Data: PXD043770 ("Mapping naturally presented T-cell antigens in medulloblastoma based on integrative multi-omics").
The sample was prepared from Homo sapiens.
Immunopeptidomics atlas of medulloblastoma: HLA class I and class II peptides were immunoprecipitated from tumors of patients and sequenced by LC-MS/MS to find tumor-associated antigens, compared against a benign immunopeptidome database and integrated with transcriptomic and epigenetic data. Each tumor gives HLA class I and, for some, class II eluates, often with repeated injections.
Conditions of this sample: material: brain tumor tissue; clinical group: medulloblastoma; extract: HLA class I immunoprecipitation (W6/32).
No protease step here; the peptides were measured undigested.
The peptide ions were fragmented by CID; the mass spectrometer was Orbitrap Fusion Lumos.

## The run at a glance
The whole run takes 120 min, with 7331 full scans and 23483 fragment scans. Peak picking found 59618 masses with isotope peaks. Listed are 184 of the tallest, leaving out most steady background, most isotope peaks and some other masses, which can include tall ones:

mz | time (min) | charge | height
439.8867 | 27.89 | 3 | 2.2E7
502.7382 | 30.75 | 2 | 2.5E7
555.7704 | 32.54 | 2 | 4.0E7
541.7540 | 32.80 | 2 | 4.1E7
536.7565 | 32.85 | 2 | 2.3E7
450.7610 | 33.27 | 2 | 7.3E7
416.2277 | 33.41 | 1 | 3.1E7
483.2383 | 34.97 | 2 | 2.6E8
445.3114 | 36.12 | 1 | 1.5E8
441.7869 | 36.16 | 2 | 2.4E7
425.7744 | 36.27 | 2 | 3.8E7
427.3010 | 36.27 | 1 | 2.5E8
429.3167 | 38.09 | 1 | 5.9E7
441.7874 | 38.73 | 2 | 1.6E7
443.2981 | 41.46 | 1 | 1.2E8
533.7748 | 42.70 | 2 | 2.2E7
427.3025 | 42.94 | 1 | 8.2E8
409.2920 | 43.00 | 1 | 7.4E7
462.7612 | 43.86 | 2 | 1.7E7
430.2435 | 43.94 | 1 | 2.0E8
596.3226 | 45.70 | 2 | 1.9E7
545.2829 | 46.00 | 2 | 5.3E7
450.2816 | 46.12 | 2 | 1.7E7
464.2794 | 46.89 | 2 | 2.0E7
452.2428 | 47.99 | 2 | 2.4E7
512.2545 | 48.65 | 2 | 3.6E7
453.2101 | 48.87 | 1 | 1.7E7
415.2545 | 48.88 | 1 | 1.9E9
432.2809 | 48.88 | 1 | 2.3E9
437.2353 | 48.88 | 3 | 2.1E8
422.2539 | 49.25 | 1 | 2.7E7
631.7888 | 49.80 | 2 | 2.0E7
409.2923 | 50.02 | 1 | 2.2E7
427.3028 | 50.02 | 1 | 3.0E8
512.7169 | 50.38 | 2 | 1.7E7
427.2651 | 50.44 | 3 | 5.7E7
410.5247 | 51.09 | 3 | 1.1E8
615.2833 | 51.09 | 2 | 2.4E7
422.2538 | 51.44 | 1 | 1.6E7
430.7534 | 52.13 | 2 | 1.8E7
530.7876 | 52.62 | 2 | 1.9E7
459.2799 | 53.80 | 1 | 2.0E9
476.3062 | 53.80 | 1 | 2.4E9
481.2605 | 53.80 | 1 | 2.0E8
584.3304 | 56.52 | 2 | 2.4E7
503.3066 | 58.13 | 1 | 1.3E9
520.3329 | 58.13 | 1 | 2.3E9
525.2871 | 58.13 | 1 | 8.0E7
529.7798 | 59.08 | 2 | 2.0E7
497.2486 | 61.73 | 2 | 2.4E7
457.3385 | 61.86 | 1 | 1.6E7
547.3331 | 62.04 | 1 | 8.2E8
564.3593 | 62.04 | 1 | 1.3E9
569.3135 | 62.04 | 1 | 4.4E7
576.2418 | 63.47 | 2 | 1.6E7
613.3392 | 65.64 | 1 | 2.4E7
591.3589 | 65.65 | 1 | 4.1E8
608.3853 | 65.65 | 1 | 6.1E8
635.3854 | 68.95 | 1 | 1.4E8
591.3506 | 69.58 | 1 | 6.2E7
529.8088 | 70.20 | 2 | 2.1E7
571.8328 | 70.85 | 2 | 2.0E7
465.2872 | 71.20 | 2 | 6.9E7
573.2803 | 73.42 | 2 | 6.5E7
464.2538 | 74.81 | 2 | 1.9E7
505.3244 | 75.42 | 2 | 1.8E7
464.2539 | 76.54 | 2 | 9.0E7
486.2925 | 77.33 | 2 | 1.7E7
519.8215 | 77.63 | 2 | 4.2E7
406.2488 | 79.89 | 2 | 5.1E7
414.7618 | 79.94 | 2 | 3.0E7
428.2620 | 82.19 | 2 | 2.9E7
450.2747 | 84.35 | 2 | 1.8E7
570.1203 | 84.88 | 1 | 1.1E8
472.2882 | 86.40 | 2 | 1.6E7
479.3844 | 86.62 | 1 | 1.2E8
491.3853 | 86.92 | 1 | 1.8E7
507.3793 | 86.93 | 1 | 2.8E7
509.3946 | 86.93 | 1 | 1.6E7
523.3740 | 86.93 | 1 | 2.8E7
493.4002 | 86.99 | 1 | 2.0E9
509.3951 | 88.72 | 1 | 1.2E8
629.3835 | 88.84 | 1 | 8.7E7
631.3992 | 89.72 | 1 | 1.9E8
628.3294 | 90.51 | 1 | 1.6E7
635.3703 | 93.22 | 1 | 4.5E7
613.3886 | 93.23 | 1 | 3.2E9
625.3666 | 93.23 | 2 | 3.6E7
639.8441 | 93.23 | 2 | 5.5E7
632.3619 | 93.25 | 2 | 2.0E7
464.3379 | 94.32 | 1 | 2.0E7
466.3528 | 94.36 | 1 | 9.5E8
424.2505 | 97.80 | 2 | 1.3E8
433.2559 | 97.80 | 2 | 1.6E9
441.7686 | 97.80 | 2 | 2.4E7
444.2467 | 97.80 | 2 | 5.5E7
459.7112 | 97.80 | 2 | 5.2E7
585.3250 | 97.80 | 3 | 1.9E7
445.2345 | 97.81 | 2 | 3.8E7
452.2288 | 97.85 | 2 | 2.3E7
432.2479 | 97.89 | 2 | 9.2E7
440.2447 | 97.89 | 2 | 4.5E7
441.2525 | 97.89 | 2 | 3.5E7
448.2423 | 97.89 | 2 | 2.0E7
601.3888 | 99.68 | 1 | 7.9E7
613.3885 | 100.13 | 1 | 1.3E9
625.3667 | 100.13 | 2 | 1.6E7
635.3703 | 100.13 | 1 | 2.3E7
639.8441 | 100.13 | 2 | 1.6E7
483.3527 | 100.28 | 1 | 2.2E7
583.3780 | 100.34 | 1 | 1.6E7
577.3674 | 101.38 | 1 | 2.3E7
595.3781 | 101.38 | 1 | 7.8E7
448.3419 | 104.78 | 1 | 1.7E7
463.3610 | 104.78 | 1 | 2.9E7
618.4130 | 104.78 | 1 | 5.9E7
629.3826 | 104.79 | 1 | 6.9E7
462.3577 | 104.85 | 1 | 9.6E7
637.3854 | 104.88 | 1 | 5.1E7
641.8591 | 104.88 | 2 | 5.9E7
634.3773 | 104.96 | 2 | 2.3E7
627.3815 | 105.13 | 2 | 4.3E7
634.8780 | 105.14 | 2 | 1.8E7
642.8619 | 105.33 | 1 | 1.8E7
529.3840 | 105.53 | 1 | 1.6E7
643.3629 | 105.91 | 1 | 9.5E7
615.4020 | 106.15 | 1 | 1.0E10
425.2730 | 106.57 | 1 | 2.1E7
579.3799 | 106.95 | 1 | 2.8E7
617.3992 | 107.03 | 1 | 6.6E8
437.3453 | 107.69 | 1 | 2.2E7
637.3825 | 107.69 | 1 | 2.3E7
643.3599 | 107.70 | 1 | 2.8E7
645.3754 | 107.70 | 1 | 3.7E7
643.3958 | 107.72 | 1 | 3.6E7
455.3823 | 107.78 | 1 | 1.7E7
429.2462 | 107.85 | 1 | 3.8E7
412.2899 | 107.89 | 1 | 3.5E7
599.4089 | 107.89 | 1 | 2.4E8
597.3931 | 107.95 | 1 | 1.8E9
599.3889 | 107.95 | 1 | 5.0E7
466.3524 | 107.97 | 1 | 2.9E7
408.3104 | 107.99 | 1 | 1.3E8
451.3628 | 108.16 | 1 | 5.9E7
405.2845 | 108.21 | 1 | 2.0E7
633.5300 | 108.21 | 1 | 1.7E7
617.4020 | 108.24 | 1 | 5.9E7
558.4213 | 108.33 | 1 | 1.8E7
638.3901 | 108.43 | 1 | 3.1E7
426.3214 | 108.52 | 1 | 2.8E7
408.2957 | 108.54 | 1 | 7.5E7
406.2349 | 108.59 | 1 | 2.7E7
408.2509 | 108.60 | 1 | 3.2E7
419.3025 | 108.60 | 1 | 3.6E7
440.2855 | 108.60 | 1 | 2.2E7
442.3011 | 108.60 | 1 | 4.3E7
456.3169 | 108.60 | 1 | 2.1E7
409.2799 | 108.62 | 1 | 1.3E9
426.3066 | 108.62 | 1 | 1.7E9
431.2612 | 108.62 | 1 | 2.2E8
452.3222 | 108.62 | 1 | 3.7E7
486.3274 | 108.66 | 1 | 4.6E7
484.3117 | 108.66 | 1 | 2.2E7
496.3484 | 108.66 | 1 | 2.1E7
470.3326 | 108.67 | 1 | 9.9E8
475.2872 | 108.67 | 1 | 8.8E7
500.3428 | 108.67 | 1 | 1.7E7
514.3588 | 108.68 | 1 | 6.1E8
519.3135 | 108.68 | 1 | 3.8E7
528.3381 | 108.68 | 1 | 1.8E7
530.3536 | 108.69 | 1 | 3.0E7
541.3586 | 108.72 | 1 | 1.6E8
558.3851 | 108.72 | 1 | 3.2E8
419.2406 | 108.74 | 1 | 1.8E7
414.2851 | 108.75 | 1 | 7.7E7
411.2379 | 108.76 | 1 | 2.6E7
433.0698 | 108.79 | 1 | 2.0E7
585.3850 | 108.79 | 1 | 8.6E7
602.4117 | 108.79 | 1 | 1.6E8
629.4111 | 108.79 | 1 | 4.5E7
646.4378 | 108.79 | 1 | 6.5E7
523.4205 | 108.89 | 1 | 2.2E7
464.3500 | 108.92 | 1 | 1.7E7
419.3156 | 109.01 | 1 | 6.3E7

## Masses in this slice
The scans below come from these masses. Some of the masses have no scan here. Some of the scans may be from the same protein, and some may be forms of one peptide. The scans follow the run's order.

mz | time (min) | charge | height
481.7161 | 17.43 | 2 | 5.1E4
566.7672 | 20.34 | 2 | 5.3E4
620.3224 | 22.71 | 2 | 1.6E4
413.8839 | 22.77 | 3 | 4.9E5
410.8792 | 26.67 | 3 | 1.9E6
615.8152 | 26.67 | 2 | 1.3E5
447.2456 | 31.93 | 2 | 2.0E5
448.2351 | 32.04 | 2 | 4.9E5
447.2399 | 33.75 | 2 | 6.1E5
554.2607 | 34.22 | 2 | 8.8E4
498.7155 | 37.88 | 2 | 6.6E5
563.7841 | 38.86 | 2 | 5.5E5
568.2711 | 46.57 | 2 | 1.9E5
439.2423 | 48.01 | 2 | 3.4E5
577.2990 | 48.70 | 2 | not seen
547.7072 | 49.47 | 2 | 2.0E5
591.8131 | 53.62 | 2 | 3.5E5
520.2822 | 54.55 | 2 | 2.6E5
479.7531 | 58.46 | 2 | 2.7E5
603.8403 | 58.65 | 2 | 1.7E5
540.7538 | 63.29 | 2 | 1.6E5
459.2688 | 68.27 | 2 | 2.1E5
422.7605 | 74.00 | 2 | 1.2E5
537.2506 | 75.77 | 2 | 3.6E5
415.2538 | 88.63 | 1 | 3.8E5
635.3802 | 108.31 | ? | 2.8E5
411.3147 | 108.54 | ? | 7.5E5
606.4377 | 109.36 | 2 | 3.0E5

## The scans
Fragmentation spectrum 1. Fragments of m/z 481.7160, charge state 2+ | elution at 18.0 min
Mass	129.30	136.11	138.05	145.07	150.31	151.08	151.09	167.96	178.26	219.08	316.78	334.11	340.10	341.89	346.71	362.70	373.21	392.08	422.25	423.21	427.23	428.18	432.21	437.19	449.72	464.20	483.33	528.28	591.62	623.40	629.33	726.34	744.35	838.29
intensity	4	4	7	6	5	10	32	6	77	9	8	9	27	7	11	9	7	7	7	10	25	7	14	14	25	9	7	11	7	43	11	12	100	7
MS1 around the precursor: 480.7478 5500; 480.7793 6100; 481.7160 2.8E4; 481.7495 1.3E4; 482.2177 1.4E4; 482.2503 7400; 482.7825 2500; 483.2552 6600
Labelled peaks: 219.08 -> b2 | 334.11 -> b3 | 427.23 -> y4 | 428.18 -> b8-18^2 | 437.19 -> b8^2 | 449.72 -> precursor-64^2 | 528.28 -> y5 | 629.33 -> y6 | 726.34 -> y7-18 | 744.35 -> y7
Putative peptide: AM(+15.99)DTTVTHA - 0.99

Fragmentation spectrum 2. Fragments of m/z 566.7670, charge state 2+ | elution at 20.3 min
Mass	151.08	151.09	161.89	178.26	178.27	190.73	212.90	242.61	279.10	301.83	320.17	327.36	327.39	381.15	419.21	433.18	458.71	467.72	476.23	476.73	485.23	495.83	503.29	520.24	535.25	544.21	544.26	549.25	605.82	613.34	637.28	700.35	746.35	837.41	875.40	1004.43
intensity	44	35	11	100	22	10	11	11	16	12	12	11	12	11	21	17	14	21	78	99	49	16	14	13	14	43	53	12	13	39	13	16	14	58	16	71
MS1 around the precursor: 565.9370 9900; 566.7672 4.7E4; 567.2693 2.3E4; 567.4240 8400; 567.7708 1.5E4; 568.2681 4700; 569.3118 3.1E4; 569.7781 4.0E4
Labelled peaks: 279.10 -> y2-17 | 381.15 -> int EHN | 419.21 -> b7^2 | 433.18 -> y3 | 467.72 -> b8-17^2 | 476.23 -> b8^2 | 544.21 -> y4-18 | 700.35 -> b6 | 746.35 -> y6 | 837.41 -> b7 | 875.40 -> y7 | 1004.43 -> y8
Putative peptide: KEEAIEHNY - 0.99

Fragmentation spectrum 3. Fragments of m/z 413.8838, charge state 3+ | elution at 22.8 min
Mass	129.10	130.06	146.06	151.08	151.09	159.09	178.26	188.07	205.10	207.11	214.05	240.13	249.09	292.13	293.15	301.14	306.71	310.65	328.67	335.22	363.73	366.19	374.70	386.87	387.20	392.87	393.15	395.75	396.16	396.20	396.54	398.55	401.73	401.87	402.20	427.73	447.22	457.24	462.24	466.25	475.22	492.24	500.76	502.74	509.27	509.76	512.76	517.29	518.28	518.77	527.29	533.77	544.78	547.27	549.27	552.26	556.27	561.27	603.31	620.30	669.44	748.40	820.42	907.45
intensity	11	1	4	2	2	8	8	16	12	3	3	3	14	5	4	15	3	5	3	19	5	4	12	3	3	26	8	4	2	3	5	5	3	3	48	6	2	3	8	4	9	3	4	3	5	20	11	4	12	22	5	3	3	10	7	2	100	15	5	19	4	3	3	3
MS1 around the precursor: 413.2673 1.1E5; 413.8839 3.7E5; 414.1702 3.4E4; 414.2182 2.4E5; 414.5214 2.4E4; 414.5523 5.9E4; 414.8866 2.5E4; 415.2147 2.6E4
Labelled peaks: 159.09 -> immonium W | 205.10 -> y1 | 292.13 -> y2 | 293.15 -> y7^3 | 310.65 -> y5^2 | 366.19 -> y6-17^2 | 374.70 -> y6^2 | 401.73 -> b7-17^2 | 466.25 -> b8-17^2 | 475.22 -> b4-17 | 492.24 -> b4 | 509.27 -> b9-18^2 | 509.76 -> b9-17^2 | 512.76 -> y8^2 | 518.28 -> b9^2 | 547.27 -> y9-18^2 | 549.27 -> y4 | 556.27 -> y9^2 | 603.31 -> b5-17 | 620.30 -> y5 | 748.40 -> y6
Putative peptide: KSFEKAKESW - 0.99

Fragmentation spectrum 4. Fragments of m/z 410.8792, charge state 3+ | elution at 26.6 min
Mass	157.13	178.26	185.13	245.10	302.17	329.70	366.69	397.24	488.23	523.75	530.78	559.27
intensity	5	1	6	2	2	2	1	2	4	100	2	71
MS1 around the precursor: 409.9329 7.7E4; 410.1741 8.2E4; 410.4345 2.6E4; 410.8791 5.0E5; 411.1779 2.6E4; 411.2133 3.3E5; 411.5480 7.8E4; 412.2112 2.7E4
Labelled peaks: 157.13 -> a2 | 185.13 -> b2 | 302.17 -> y4^2 | 366.69 -> y5^2 | 488.23 -> y7^2 | 523.75 -> y8^2 | 559.27 -> y9^2
Putative peptide: IAANEENRKW - 0.99

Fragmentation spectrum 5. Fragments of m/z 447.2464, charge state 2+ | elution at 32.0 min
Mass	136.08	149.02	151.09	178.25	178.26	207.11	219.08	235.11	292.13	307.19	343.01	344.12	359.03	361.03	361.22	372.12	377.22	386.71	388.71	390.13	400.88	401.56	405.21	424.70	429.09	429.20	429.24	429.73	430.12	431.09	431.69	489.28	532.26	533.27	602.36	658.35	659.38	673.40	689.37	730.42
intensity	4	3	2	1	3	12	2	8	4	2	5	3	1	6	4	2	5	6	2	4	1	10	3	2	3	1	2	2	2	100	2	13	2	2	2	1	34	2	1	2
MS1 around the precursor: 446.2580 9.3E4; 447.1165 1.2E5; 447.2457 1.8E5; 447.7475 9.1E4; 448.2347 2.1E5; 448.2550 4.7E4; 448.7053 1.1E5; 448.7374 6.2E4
Labelled peaks: 136.08 -> immonium Y | 207.11 -> a2 | 235.11 -> b2 | 292.13 -> b3 | 361.22 -> y3 | 377.22 -> a4 | 388.71 -> b7^2 | 405.21 -> b4 | 489.28 -> y4 | 533.27 -> b5 | 602.36 -> y5 | 659.38 -> y6 | 689.37 -> b6 | 730.42 -> y7
Putative peptide: YAGLQRSV - 0.99

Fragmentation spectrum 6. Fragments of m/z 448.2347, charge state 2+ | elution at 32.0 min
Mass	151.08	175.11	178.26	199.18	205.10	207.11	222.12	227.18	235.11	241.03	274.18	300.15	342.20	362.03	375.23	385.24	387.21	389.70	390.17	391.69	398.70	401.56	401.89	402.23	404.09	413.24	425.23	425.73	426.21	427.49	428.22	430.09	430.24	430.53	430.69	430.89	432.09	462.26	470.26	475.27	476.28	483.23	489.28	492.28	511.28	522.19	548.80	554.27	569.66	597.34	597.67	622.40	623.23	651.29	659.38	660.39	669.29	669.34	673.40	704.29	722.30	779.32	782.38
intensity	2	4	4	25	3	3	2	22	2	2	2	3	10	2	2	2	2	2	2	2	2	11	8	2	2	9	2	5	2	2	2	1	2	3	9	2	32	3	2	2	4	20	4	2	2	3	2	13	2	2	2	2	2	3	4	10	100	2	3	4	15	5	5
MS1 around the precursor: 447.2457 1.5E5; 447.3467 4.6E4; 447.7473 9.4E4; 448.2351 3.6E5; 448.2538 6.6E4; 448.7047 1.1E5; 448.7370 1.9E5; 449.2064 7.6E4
Labelled peaks: 199.18 -> a2 | 205.10 -> y4-17^2 | 227.18 -> b2 | 300.15 -> int LDA | 342.20 -> b3 | 385.24 -> a4 | 389.70 -> b8^2 | 391.69 -> y8^2 | 413.24 -> b4 | 426.21 -> y4 | 470.26 -> b5 | 483.23 -> y5 | 554.27 -> y6 | 651.29 -> y7-18 | 669.29 -> y7 | 782.38 -> y8
Putative peptide: ILDAGGHNV - 0.99

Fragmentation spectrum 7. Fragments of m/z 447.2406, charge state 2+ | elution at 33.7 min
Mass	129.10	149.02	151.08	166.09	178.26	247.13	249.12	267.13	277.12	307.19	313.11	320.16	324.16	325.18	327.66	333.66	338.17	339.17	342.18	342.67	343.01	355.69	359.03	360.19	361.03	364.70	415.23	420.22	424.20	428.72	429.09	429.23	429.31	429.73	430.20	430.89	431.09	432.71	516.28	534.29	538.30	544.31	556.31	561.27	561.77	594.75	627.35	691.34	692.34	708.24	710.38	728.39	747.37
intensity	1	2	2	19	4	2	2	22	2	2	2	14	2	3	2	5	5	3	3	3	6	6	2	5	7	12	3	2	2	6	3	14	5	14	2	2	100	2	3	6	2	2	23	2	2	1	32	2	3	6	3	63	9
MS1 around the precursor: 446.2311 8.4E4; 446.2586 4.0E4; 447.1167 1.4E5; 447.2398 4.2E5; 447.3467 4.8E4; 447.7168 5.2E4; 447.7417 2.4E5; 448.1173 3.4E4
Labelled peaks: 166.09 -> y1 | 249.12 -> y2-18 | 267.13 -> y2 | 320.16 -> y3-18 | 338.17 -> y3 | 342.18 -> b4-18 | 355.69 -> b8-18^2 | 360.19 -> b4 | 364.70 -> b8^2 | 516.28 -> y5-18 | 534.29 -> y5 | 538.30 -> b6-18 | 556.31 -> b6 | 627.35 -> b7 | 710.38 -> b8-18 | 728.39 -> b8 | 747.37 -> y8-18
Putative peptide: KSGSPVATF - 0.99

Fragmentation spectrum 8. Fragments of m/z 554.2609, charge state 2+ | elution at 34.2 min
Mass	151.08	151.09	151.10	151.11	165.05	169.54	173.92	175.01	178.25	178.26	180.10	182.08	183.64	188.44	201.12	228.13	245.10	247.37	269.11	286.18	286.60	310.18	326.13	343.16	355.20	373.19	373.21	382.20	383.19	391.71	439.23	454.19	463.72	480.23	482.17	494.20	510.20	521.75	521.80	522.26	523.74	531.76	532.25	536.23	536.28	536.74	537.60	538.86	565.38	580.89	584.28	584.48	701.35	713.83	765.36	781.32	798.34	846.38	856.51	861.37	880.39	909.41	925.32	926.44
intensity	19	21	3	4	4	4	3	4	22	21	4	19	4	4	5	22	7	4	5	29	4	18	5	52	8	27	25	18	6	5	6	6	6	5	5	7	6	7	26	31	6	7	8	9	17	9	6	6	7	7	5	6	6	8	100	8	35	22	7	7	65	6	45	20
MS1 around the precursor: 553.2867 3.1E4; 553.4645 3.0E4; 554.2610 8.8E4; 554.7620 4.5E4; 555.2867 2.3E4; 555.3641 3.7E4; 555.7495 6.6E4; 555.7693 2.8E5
Labelled peaks: 182.08 -> y1 | 228.13 -> b2 | 245.10 -> int PM(+15.99) | 310.18 -> y2 | 326.13 -> b3-17 | 343.16 -> b3 | 373.19 -> int PM(+15.99)K | 383.19 -> y6^2 | 463.72 -> b8^2 | 522.26 -> precursor-64^2 | 584.28 -> int PNPM(+15.99)K | 765.36 -> y6 | 781.32 -> b7-17 | 798.34 -> b7 | 880.39 -> y7 | 909.41 -> b8-17 | 926.44 -> b8
Putative peptide: LNDPNPM(+15.99)KY - 0.95

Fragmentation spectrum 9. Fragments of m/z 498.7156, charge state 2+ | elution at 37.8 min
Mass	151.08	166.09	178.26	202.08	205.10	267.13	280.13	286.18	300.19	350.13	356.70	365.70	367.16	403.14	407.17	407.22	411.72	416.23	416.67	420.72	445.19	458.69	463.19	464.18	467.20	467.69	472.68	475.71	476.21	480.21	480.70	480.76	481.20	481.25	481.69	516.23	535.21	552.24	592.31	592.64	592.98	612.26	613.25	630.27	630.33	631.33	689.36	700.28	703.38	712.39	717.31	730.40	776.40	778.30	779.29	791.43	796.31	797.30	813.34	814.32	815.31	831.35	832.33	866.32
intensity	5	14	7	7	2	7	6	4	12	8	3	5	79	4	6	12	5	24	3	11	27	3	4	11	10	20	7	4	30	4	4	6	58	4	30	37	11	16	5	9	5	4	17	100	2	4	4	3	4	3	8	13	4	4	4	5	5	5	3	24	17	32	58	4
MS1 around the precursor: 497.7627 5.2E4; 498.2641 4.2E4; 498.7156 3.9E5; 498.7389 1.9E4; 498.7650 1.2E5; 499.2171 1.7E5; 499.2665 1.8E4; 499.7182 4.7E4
Labelled peaks: 166.09 -> y1 | 202.08 -> int NS | 280.13 -> y2 | 350.13 -> y3-17 | 367.16 -> y3 | 403.14 -> int SDEA | 445.19 -> b4 | 463.19 -> y4-18 | 464.18 -> y4-17 | 481.20 -> y4 | 516.23 -> b5 | 535.21 -> y5-17 | 552.24 -> y5 | 612.26 -> b6-18 | 613.25 -> b6-17 | 630.27 -> b6 | 700.28 -> b7-17 | 717.31 -> b7 | 778.30 -> y7-18 | 779.29 -> y7-17 | 796.31 -> y7 | 813.34 -> b8-18 | 814.32 -> b8-17 | 831.35 -> b8 | 866.32 -> y8-17
Putative peptide: ISDEANSNF - 0.99

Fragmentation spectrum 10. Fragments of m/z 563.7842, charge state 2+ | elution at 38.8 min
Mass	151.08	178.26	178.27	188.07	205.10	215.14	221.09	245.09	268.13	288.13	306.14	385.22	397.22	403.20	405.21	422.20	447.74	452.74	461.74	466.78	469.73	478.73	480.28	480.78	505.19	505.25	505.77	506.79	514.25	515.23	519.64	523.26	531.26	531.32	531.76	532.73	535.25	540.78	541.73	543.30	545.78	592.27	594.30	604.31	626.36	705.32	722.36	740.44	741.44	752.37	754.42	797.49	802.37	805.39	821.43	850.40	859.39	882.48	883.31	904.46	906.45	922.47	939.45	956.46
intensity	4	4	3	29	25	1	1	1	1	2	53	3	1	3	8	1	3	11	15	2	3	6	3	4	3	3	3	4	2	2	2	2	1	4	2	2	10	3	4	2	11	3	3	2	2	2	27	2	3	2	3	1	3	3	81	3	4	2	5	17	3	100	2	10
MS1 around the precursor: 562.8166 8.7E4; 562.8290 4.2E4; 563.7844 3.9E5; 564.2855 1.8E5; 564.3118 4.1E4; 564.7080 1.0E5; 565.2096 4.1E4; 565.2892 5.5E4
Labelled peaks: 205.10 -> y1 | 288.13 -> y2-18 | 306.14 -> y2 | 405.21 -> y3 | 452.74 -> b10-18^2 | 461.74 -> b10^2 | 469.73 -> y9-18^2 | 478.73 -> y9^2 | 505.25 -> b6-18 | 514.25 -> y10^2 | 523.26 -> b6 | 594.30 -> b7 | 604.31 -> y5 | 722.36 -> b8 | 821.43 -> b9 | 904.46 -> b10-18 | 922.47 -> b10 | 956.46 -> y9
Putative peptide: VAGSAHAQVTW - 0.99

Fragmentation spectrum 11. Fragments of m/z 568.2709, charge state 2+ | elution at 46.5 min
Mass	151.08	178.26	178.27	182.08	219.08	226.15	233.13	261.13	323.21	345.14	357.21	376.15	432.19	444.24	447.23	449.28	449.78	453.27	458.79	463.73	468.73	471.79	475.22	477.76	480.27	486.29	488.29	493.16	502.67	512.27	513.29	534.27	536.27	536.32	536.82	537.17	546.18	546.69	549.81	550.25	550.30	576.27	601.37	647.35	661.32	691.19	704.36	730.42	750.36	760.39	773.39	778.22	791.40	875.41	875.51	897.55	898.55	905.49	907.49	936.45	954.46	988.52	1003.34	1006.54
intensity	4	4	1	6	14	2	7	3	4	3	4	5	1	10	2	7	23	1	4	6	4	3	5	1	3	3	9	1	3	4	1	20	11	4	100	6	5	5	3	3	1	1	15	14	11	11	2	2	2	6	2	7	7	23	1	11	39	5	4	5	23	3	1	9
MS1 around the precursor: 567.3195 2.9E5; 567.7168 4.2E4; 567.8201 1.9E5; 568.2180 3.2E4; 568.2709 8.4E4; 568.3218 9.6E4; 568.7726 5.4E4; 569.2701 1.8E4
Labelled peaks: 182.08 -> y1 | 233.13 -> a2 | 261.13 -> b2 | 345.14 -> y2 | 376.15 -> b3 | 444.24 -> int DVTK | 447.23 -> a4 | 468.73 -> b8-18^2 | 475.22 -> b4 | 512.27 -> b5-64 | 536.27 -> precursor-64^2 | 576.27 -> b5 | 661.32 -> y5 | 704.36 -> b6 | 760.39 -> y6 | 791.40 -> b7 | 875.41 -> y7 | 936.45 -> b8-18 | 954.46 -> b8
Putative peptide: M(+15.99)IDVTKSYY - 0.99

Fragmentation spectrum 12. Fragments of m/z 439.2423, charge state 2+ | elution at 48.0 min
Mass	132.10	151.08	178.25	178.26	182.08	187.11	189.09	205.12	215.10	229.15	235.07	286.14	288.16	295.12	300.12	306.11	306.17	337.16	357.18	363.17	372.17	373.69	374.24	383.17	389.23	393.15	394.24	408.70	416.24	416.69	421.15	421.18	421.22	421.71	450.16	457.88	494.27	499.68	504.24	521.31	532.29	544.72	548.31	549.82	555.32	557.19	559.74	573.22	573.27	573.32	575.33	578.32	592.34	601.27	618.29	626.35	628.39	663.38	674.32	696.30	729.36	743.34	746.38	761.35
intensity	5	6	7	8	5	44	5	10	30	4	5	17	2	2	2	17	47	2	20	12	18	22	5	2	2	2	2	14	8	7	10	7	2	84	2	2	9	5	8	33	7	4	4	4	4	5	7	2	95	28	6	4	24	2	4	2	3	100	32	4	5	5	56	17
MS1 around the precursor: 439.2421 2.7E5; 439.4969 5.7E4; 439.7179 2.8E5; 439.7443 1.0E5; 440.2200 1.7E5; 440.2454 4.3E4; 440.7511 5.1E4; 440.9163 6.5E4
Labelled peaks: 132.10 -> y1 | 187.11 -> a2 | 215.10 -> b2 | 286.14 -> b3 | 357.18 -> b4 | 373.69 -> b7^2 | 374.24 -> y3 | 504.24 -> b5 | 521.31 -> y4 | 592.34 -> y5 | 601.27 -> b6-17 | 618.29 -> b6 | 663.38 -> y6 | 729.36 -> b7-17 | 746.38 -> b7
Putative peptide: DVAAFNKI - 0.99

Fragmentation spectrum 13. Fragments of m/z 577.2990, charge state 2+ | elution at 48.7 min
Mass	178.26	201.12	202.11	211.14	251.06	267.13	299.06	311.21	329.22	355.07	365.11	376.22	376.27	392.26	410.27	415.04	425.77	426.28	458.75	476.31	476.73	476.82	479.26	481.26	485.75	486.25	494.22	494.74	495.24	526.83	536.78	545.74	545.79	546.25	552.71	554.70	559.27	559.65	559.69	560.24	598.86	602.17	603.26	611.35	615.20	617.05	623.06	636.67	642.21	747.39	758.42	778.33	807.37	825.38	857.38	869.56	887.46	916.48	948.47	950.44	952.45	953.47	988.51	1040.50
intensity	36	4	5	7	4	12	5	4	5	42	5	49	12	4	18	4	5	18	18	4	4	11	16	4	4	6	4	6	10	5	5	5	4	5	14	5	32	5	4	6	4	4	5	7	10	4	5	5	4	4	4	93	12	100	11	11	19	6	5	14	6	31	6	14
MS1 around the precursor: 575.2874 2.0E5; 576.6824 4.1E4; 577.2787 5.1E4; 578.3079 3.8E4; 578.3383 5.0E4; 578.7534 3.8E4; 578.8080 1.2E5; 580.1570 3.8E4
Labelled peaks: 201.12 -> b2 | 267.13 -> y2 | 311.21 -> b3-18 | 329.22 -> b3 | 485.75 -> b9-18^2 | 611.35 -> b6 | 758.42 -> b7 | 807.37 -> y7-18 | 825.38 -> y7 | 887.46 -> b8 | 953.47 -> y8 | 988.51 -> b9 | 1040.50 -> y9
Putative peptide: ISKPGQFETF - 0.99

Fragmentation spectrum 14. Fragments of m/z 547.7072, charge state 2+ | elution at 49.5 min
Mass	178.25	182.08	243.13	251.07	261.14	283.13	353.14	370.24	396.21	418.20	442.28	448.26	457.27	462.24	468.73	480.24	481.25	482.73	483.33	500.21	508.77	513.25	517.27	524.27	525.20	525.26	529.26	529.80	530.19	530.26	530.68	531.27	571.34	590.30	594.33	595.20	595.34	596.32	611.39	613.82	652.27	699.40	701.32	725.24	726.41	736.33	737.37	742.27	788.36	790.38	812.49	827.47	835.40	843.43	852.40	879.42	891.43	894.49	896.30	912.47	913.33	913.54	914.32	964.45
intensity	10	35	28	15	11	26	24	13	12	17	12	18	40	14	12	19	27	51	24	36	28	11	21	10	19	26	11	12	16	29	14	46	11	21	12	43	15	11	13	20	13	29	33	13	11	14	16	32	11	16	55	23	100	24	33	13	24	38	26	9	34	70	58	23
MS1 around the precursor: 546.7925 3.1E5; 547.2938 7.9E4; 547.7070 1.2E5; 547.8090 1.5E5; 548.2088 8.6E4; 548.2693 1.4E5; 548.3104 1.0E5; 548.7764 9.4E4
Labelled peaks: 182.08 -> y1 | 353.14 -> y3 | 500.21 -> y4 | 595.20 -> b5 | 725.24 -> b6-17 | 742.27 -> b6 | 896.30 -> b8-17 | 913.33 -> b8 | 914.32 -> y8-17
Putative peptide: YSDDNFGNY - 0.90
Likely also present: VTEKLQLTY/2 at m/z 547.81, with 283.13 -> y2 | 396.21 -> y3 | 524.27 -> y4 | 571.34 -> b5 | 699.40 -> b6 | 812.49 -> b7 | 894.49 -> y7 | 913.54 -> b8

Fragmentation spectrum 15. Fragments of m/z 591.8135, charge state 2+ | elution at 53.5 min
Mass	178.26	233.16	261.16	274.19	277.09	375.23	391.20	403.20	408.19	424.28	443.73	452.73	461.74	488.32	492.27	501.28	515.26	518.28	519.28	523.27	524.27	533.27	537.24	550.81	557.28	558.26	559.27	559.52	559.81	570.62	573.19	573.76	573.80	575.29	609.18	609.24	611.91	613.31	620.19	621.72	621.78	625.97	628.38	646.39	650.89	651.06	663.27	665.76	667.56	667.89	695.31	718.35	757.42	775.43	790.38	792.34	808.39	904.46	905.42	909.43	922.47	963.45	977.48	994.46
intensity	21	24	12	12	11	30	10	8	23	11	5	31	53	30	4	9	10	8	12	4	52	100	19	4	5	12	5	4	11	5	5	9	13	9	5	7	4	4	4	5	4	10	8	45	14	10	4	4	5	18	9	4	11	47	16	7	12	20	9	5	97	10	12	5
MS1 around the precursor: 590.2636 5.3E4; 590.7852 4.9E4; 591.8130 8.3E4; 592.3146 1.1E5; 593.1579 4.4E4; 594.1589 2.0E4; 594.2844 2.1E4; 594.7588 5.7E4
Labelled peaks: 233.16 -> a2 | 261.16 -> b2 | 274.19 -> y2 | 277.09 -> int M(+15.99)E | 375.23 -> y3 | 408.19 -> b3 | 452.73 -> y8-18^2 | 461.74 -> y8^2 | 488.32 -> y4 | 518.28 -> y9^2 | 524.27 -> b9-18^2 | 533.27 -> b9^2 | 537.24 -> b4 | 559.81 -> precursor-64^2 | 628.38 -> y6-18 | 646.39 -> y6 | 695.31 -> b6 | 757.42 -> y7-18 | 775.43 -> y7 | 790.38 -> b7-18 | 808.39 -> b7 | 904.46 -> y8-18 | 909.43 -> b8 | 922.47 -> y8
Putative peptide: FIM(+15.99)EGTLTRV - 0.99

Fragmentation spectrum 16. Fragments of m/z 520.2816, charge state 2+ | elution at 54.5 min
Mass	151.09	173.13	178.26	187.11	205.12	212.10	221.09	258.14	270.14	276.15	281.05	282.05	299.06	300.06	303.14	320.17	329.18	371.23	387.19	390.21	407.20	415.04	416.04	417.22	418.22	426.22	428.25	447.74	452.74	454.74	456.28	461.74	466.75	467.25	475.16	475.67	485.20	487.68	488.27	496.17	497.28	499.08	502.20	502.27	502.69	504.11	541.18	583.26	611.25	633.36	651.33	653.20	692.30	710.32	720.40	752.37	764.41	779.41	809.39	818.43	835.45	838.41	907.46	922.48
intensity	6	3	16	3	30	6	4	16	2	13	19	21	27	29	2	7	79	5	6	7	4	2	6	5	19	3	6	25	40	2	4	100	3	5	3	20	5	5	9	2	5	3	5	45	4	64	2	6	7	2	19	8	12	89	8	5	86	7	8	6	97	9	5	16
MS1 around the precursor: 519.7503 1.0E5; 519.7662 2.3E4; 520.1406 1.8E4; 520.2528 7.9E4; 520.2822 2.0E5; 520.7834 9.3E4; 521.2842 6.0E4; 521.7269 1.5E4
Labelled peaks: 187.11 -> y2-18 | 205.12 -> y2 | 258.14 -> y3-18 | 276.15 -> y3 | 303.14 -> b2-17 | 320.17 -> b2 | 371.23 -> y4-18 | 407.20 -> b3 | 418.22 -> b7^2 | 452.74 -> b8-18^2 | 461.74 -> b8^2 | 633.36 -> y6 | 651.33 -> b5 | 720.40 -> y7 | 764.41 -> b6 | 835.45 -> b7 | 922.48 -> b8
Putative peptide: YRSPFIASV - 0.99
Likely also present: FM(+15.99)TTNVPNV/2 at m/z 519.75, with 329.18 -> y3 | 428.25 -> y4 | 611.25 -> b5 | 710.32 -> b6

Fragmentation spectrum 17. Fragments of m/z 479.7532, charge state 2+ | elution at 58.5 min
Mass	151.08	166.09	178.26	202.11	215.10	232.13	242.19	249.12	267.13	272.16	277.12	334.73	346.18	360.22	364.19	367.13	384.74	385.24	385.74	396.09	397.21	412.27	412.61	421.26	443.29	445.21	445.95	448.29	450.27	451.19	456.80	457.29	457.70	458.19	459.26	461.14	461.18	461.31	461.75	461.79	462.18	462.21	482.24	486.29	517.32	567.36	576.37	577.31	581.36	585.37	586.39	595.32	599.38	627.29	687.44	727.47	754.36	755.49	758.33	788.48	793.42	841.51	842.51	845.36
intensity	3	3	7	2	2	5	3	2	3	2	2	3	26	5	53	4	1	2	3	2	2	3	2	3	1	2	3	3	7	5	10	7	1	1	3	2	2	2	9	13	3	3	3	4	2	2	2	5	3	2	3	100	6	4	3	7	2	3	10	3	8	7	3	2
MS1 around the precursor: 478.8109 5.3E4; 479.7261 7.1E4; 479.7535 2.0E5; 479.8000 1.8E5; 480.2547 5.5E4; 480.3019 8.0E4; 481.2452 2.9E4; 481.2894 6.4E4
Labelled peaks: 166.09 -> y1 | 249.12 -> y2-18 | 267.13 -> y2 | 346.18 -> y3-18 | 364.19 -> y3 | 397.21 -> b8^2 | 459.26 -> y4-18 | 482.24 -> b5 | 577.31 -> b6-18 | 595.32 -> b6 | 793.42 -> b8
Putative peptide: HSSGILPTF - 0.85; LSAVHSPTF - 0.10
Another sequence also explains some of the peaks.

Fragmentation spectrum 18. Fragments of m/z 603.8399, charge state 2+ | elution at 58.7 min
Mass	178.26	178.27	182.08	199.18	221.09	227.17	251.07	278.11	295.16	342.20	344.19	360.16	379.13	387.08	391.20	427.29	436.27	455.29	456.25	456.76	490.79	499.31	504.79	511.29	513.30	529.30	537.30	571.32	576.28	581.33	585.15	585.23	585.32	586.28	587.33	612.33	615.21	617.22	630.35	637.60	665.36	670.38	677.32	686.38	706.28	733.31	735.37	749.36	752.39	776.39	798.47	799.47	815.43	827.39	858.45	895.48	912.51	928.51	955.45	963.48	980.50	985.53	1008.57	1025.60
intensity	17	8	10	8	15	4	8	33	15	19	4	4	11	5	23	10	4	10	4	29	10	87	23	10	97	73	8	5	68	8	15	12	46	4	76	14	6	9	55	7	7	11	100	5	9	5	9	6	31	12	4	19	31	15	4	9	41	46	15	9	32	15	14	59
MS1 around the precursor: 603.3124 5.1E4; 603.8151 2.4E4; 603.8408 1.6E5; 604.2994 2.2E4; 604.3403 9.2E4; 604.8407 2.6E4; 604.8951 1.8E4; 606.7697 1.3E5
Labelled peaks: 182.08 -> y1 | 199.18 -> a2 | 227.17 -> b2 | 295.16 -> y2 | 342.20 -> b3 | 344.19 -> int SQK | 391.20 -> y3-18 | 427.29 -> a4 | 455.29 -> b4 | 456.76 -> b8^2 | 504.79 -> b9-17^2 | 513.30 -> b9^2 | 537.30 -> y4 | 665.36 -> y5 | 670.38 -> b6 | 735.37 -> y6-17 | 752.39 -> y6 | 798.47 -> b7 | 895.48 -> b8-17 | 912.51 -> b8 | 963.48 -> y8-17 | 980.50 -> y8 | 1008.57 -> b9-17 | 1025.60 -> b9
Putative peptide: LLDISQKNLY - 0.99

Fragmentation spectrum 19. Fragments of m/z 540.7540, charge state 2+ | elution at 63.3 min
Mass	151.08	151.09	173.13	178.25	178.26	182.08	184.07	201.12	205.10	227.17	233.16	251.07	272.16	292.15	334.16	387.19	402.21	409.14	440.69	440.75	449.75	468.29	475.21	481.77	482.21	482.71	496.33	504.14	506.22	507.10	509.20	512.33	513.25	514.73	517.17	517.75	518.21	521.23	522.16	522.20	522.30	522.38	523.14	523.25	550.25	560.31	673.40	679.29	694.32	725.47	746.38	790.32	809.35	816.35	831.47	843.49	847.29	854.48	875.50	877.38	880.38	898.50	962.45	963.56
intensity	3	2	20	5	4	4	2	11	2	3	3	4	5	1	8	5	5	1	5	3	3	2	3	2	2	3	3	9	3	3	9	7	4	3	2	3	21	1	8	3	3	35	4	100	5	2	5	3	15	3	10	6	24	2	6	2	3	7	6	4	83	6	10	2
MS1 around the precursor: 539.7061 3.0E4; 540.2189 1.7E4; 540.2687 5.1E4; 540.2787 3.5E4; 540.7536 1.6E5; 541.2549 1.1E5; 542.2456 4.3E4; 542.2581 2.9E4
Labelled peaks: 173.13 -> a2 | 201.12 -> b2 | 272.16 -> b3 | 387.19 -> b4 | 402.21 -> y3 | 440.69 -> y7^2 | 482.21 -> b8^2 | 513.25 -> y4-18 | 550.25 -> b5 | 679.29 -> b6 | 694.32 -> y5 | 809.35 -> y6 | 816.35 -> b7 | 880.38 -> y7
Putative peptide: SLADYEHFV - 0.99

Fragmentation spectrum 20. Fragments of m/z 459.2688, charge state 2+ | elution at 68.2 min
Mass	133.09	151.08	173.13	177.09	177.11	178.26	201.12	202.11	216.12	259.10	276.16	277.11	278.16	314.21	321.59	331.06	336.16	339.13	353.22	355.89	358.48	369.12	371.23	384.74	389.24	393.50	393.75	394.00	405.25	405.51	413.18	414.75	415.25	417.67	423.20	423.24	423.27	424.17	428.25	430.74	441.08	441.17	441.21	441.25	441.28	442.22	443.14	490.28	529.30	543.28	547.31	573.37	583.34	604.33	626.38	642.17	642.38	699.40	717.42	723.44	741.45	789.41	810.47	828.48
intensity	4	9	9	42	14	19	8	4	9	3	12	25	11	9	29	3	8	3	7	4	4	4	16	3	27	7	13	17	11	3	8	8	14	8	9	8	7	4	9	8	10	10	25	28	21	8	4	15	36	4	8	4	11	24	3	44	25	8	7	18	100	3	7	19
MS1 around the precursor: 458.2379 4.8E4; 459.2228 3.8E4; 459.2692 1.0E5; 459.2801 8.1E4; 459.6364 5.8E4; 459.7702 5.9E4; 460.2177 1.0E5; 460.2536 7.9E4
Labelled peaks: 173.13 -> a2 | 177.09 -> y2 | 201.12 -> b2 | 276.16 -> y3 | 314.21 -> b3 | 353.22 -> b4-18 | 371.23 -> b4 | 389.24 -> y4 | 428.25 -> b5 | 490.28 -> y5 | 529.30 -> b6 | 547.31 -> y6 | 604.33 -> y7 | 642.38 -> b7 | 699.40 -> y8-18 | 717.42 -> y8 | 723.44 -> b8-18 | 741.45 -> b8 | 810.47 -> b9-18 | 828.48 -> b9
Putative peptide: SLLGGTLVSA - 0.99

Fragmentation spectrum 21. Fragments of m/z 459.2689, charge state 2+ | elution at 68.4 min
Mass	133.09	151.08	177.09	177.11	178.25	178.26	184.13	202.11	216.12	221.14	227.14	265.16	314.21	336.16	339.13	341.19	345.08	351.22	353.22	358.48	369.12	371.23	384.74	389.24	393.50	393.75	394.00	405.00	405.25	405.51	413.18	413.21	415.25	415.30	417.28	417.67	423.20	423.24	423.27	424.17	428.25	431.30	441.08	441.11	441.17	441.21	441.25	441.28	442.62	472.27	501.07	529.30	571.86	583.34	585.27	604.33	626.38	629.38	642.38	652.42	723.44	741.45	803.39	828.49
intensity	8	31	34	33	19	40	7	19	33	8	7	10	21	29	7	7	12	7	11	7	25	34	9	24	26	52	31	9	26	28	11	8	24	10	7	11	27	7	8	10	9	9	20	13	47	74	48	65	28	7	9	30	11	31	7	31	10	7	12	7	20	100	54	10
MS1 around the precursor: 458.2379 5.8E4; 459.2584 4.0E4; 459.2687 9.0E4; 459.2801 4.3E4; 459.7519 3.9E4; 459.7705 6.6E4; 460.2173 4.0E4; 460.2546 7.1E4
Same precursor as scan 20 and at about the same time. Recurring here: that scan's b5, b6, b7, b8, b9, y2, y4 and y7.
Labelled peaks: 177.09 -> y2 | 314.21 -> b3 | 353.22 -> b4-18 | 371.23 -> b4 | 389.24 -> y4 | 428.25 -> b5 | 529.30 -> b6 | 604.33 -> y7 | 642.38 -> b7 | 723.44 -> b8-18 | 741.45 -> b8 | 828.49 -> b9
Putative peptide: SLLGGTLVSA - 0.98

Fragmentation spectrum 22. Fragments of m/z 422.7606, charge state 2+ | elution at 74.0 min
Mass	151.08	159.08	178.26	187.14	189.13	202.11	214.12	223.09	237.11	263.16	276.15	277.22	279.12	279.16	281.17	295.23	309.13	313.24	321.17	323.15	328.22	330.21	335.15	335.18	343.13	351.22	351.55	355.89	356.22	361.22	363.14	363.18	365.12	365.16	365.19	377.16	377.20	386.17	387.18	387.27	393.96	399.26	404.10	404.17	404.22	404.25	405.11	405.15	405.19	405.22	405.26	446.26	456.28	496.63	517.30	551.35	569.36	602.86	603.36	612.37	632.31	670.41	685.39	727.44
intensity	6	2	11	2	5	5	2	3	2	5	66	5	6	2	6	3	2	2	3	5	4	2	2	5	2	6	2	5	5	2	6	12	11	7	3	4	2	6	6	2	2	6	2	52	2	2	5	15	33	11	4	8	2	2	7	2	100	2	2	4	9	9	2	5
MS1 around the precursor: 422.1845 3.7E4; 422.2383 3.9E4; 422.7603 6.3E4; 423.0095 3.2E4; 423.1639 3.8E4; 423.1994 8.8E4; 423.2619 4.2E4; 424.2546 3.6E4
Labelled peaks: 159.08 -> int TG | 187.14 -> a2 | 276.15 -> y3 | 328.22 -> b3 | 399.26 -> b4 | 446.26 -> y5 | 456.28 -> b5 | 517.30 -> y6 | 551.35 -> b6-18 | 569.36 -> b6 | 612.37 -> y7-18 | 670.41 -> b7 | 727.44 -> b8
Putative peptide: TLLAGITGV - 0.99

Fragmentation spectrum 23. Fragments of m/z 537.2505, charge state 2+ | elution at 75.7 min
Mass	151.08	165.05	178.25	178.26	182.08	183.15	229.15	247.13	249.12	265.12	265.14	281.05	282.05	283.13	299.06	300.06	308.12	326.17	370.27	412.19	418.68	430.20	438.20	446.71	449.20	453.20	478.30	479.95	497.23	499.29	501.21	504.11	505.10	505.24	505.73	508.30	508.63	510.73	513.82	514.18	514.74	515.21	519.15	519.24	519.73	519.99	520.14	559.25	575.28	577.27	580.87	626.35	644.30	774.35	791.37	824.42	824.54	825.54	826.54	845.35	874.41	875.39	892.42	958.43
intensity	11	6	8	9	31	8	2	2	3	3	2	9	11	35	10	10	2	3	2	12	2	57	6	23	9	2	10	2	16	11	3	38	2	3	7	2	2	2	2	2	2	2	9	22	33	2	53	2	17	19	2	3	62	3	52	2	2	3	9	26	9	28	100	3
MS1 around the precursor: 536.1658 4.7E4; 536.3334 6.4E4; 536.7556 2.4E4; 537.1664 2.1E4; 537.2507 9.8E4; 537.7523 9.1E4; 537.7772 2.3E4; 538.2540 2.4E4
Labelled peaks: 182.08 -> y1 | 183.15 -> a2 | 249.12 -> int FT | 265.12 -> y2-18 | 283.13 -> y2 | 326.17 -> b3 | 412.19 -> y3-18 | 430.20 -> y3 | 497.23 -> b5 | 559.25 -> y4-18 | 577.27 -> y4 | 644.30 -> b6 | 774.35 -> b7-17 | 791.37 -> b7 | 845.35 -> y7-18 | 874.41 -> b8-18 | 875.39 -> b8-17 | 892.42 -> b8 | 958.43 -> y8-18
Putative peptide: PIDGNFFTY - 0.99

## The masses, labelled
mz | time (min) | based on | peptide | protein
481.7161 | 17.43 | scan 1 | AM(+15.99)DTTVTHA | HSPG2
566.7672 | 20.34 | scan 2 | KEEAIEHNY | USP7
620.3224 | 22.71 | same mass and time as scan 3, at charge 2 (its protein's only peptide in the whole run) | KSFEKAKESW | FKBP4 (or a close relative) (rests on one peptide)
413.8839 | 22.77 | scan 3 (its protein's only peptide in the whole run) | KSFEKAKESW | FKBP4 (or a close relative) (rests on one peptide)
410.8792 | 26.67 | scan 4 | IAANEENRKW | SH3BGRL
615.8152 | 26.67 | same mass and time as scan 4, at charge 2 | IAANEENRKW | SH3BGRL
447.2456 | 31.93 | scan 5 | YAGLQRSV | GUSB
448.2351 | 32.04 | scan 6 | ILDAGGHNV | PSMD1
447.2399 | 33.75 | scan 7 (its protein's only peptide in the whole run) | KSGSPVATF | GRWD1 (rests on one peptide)
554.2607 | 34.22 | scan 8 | LNDPNPM(+15.99)KY | LIMCH1
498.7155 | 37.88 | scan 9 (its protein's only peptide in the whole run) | ISDEANSNF | ITPRID2 (rests on one peptide)
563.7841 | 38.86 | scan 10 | VAGSAHAQVTW | HSPG2
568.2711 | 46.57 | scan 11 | M(+15.99)IDVTKSYY | DCTN5
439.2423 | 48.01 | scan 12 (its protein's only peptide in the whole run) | DVAAFNKI | EEF1B2 (rests on one peptide)
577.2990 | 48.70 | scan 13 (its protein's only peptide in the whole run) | ISKPGQFETF | SOS2 (rests on one peptide)
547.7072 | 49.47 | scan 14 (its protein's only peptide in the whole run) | YSDDNFGNY | ZC3H6 (rests on one peptide)
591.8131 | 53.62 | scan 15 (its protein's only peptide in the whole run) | FIM(+15.99)EGTLTRV | SOS1 (rests on one peptide)
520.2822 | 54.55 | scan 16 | YRSPFIASV | KDR
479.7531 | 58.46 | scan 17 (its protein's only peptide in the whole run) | HSSGILPTF | CIC (rests on one peptide)
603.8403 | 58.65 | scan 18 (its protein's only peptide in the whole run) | LLDISQKNLY | ZNF439 (rests on one peptide)
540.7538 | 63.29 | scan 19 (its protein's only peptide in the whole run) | SLADYEHFV | SHROOM2 (rests on one peptide)
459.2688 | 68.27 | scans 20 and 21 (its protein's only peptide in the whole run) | SLLGGTLVSA | SLC67A1 (rests on one peptide)
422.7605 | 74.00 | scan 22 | TLLAGITGV | CYBB
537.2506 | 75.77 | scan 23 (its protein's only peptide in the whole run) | PIDGNFFTY | ALDH1A1 (rests on one peptide)
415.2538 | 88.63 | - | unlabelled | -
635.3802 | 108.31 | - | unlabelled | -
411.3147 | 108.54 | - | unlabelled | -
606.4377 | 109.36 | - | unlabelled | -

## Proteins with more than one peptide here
- Scans 1 and 10: 2 peptides of Basement membrane-specific heparan sulfate proteoglycan core protein (HSPG2, P98160). These scans cover residues 711-719 and 2074-2084 of its 4391 residues.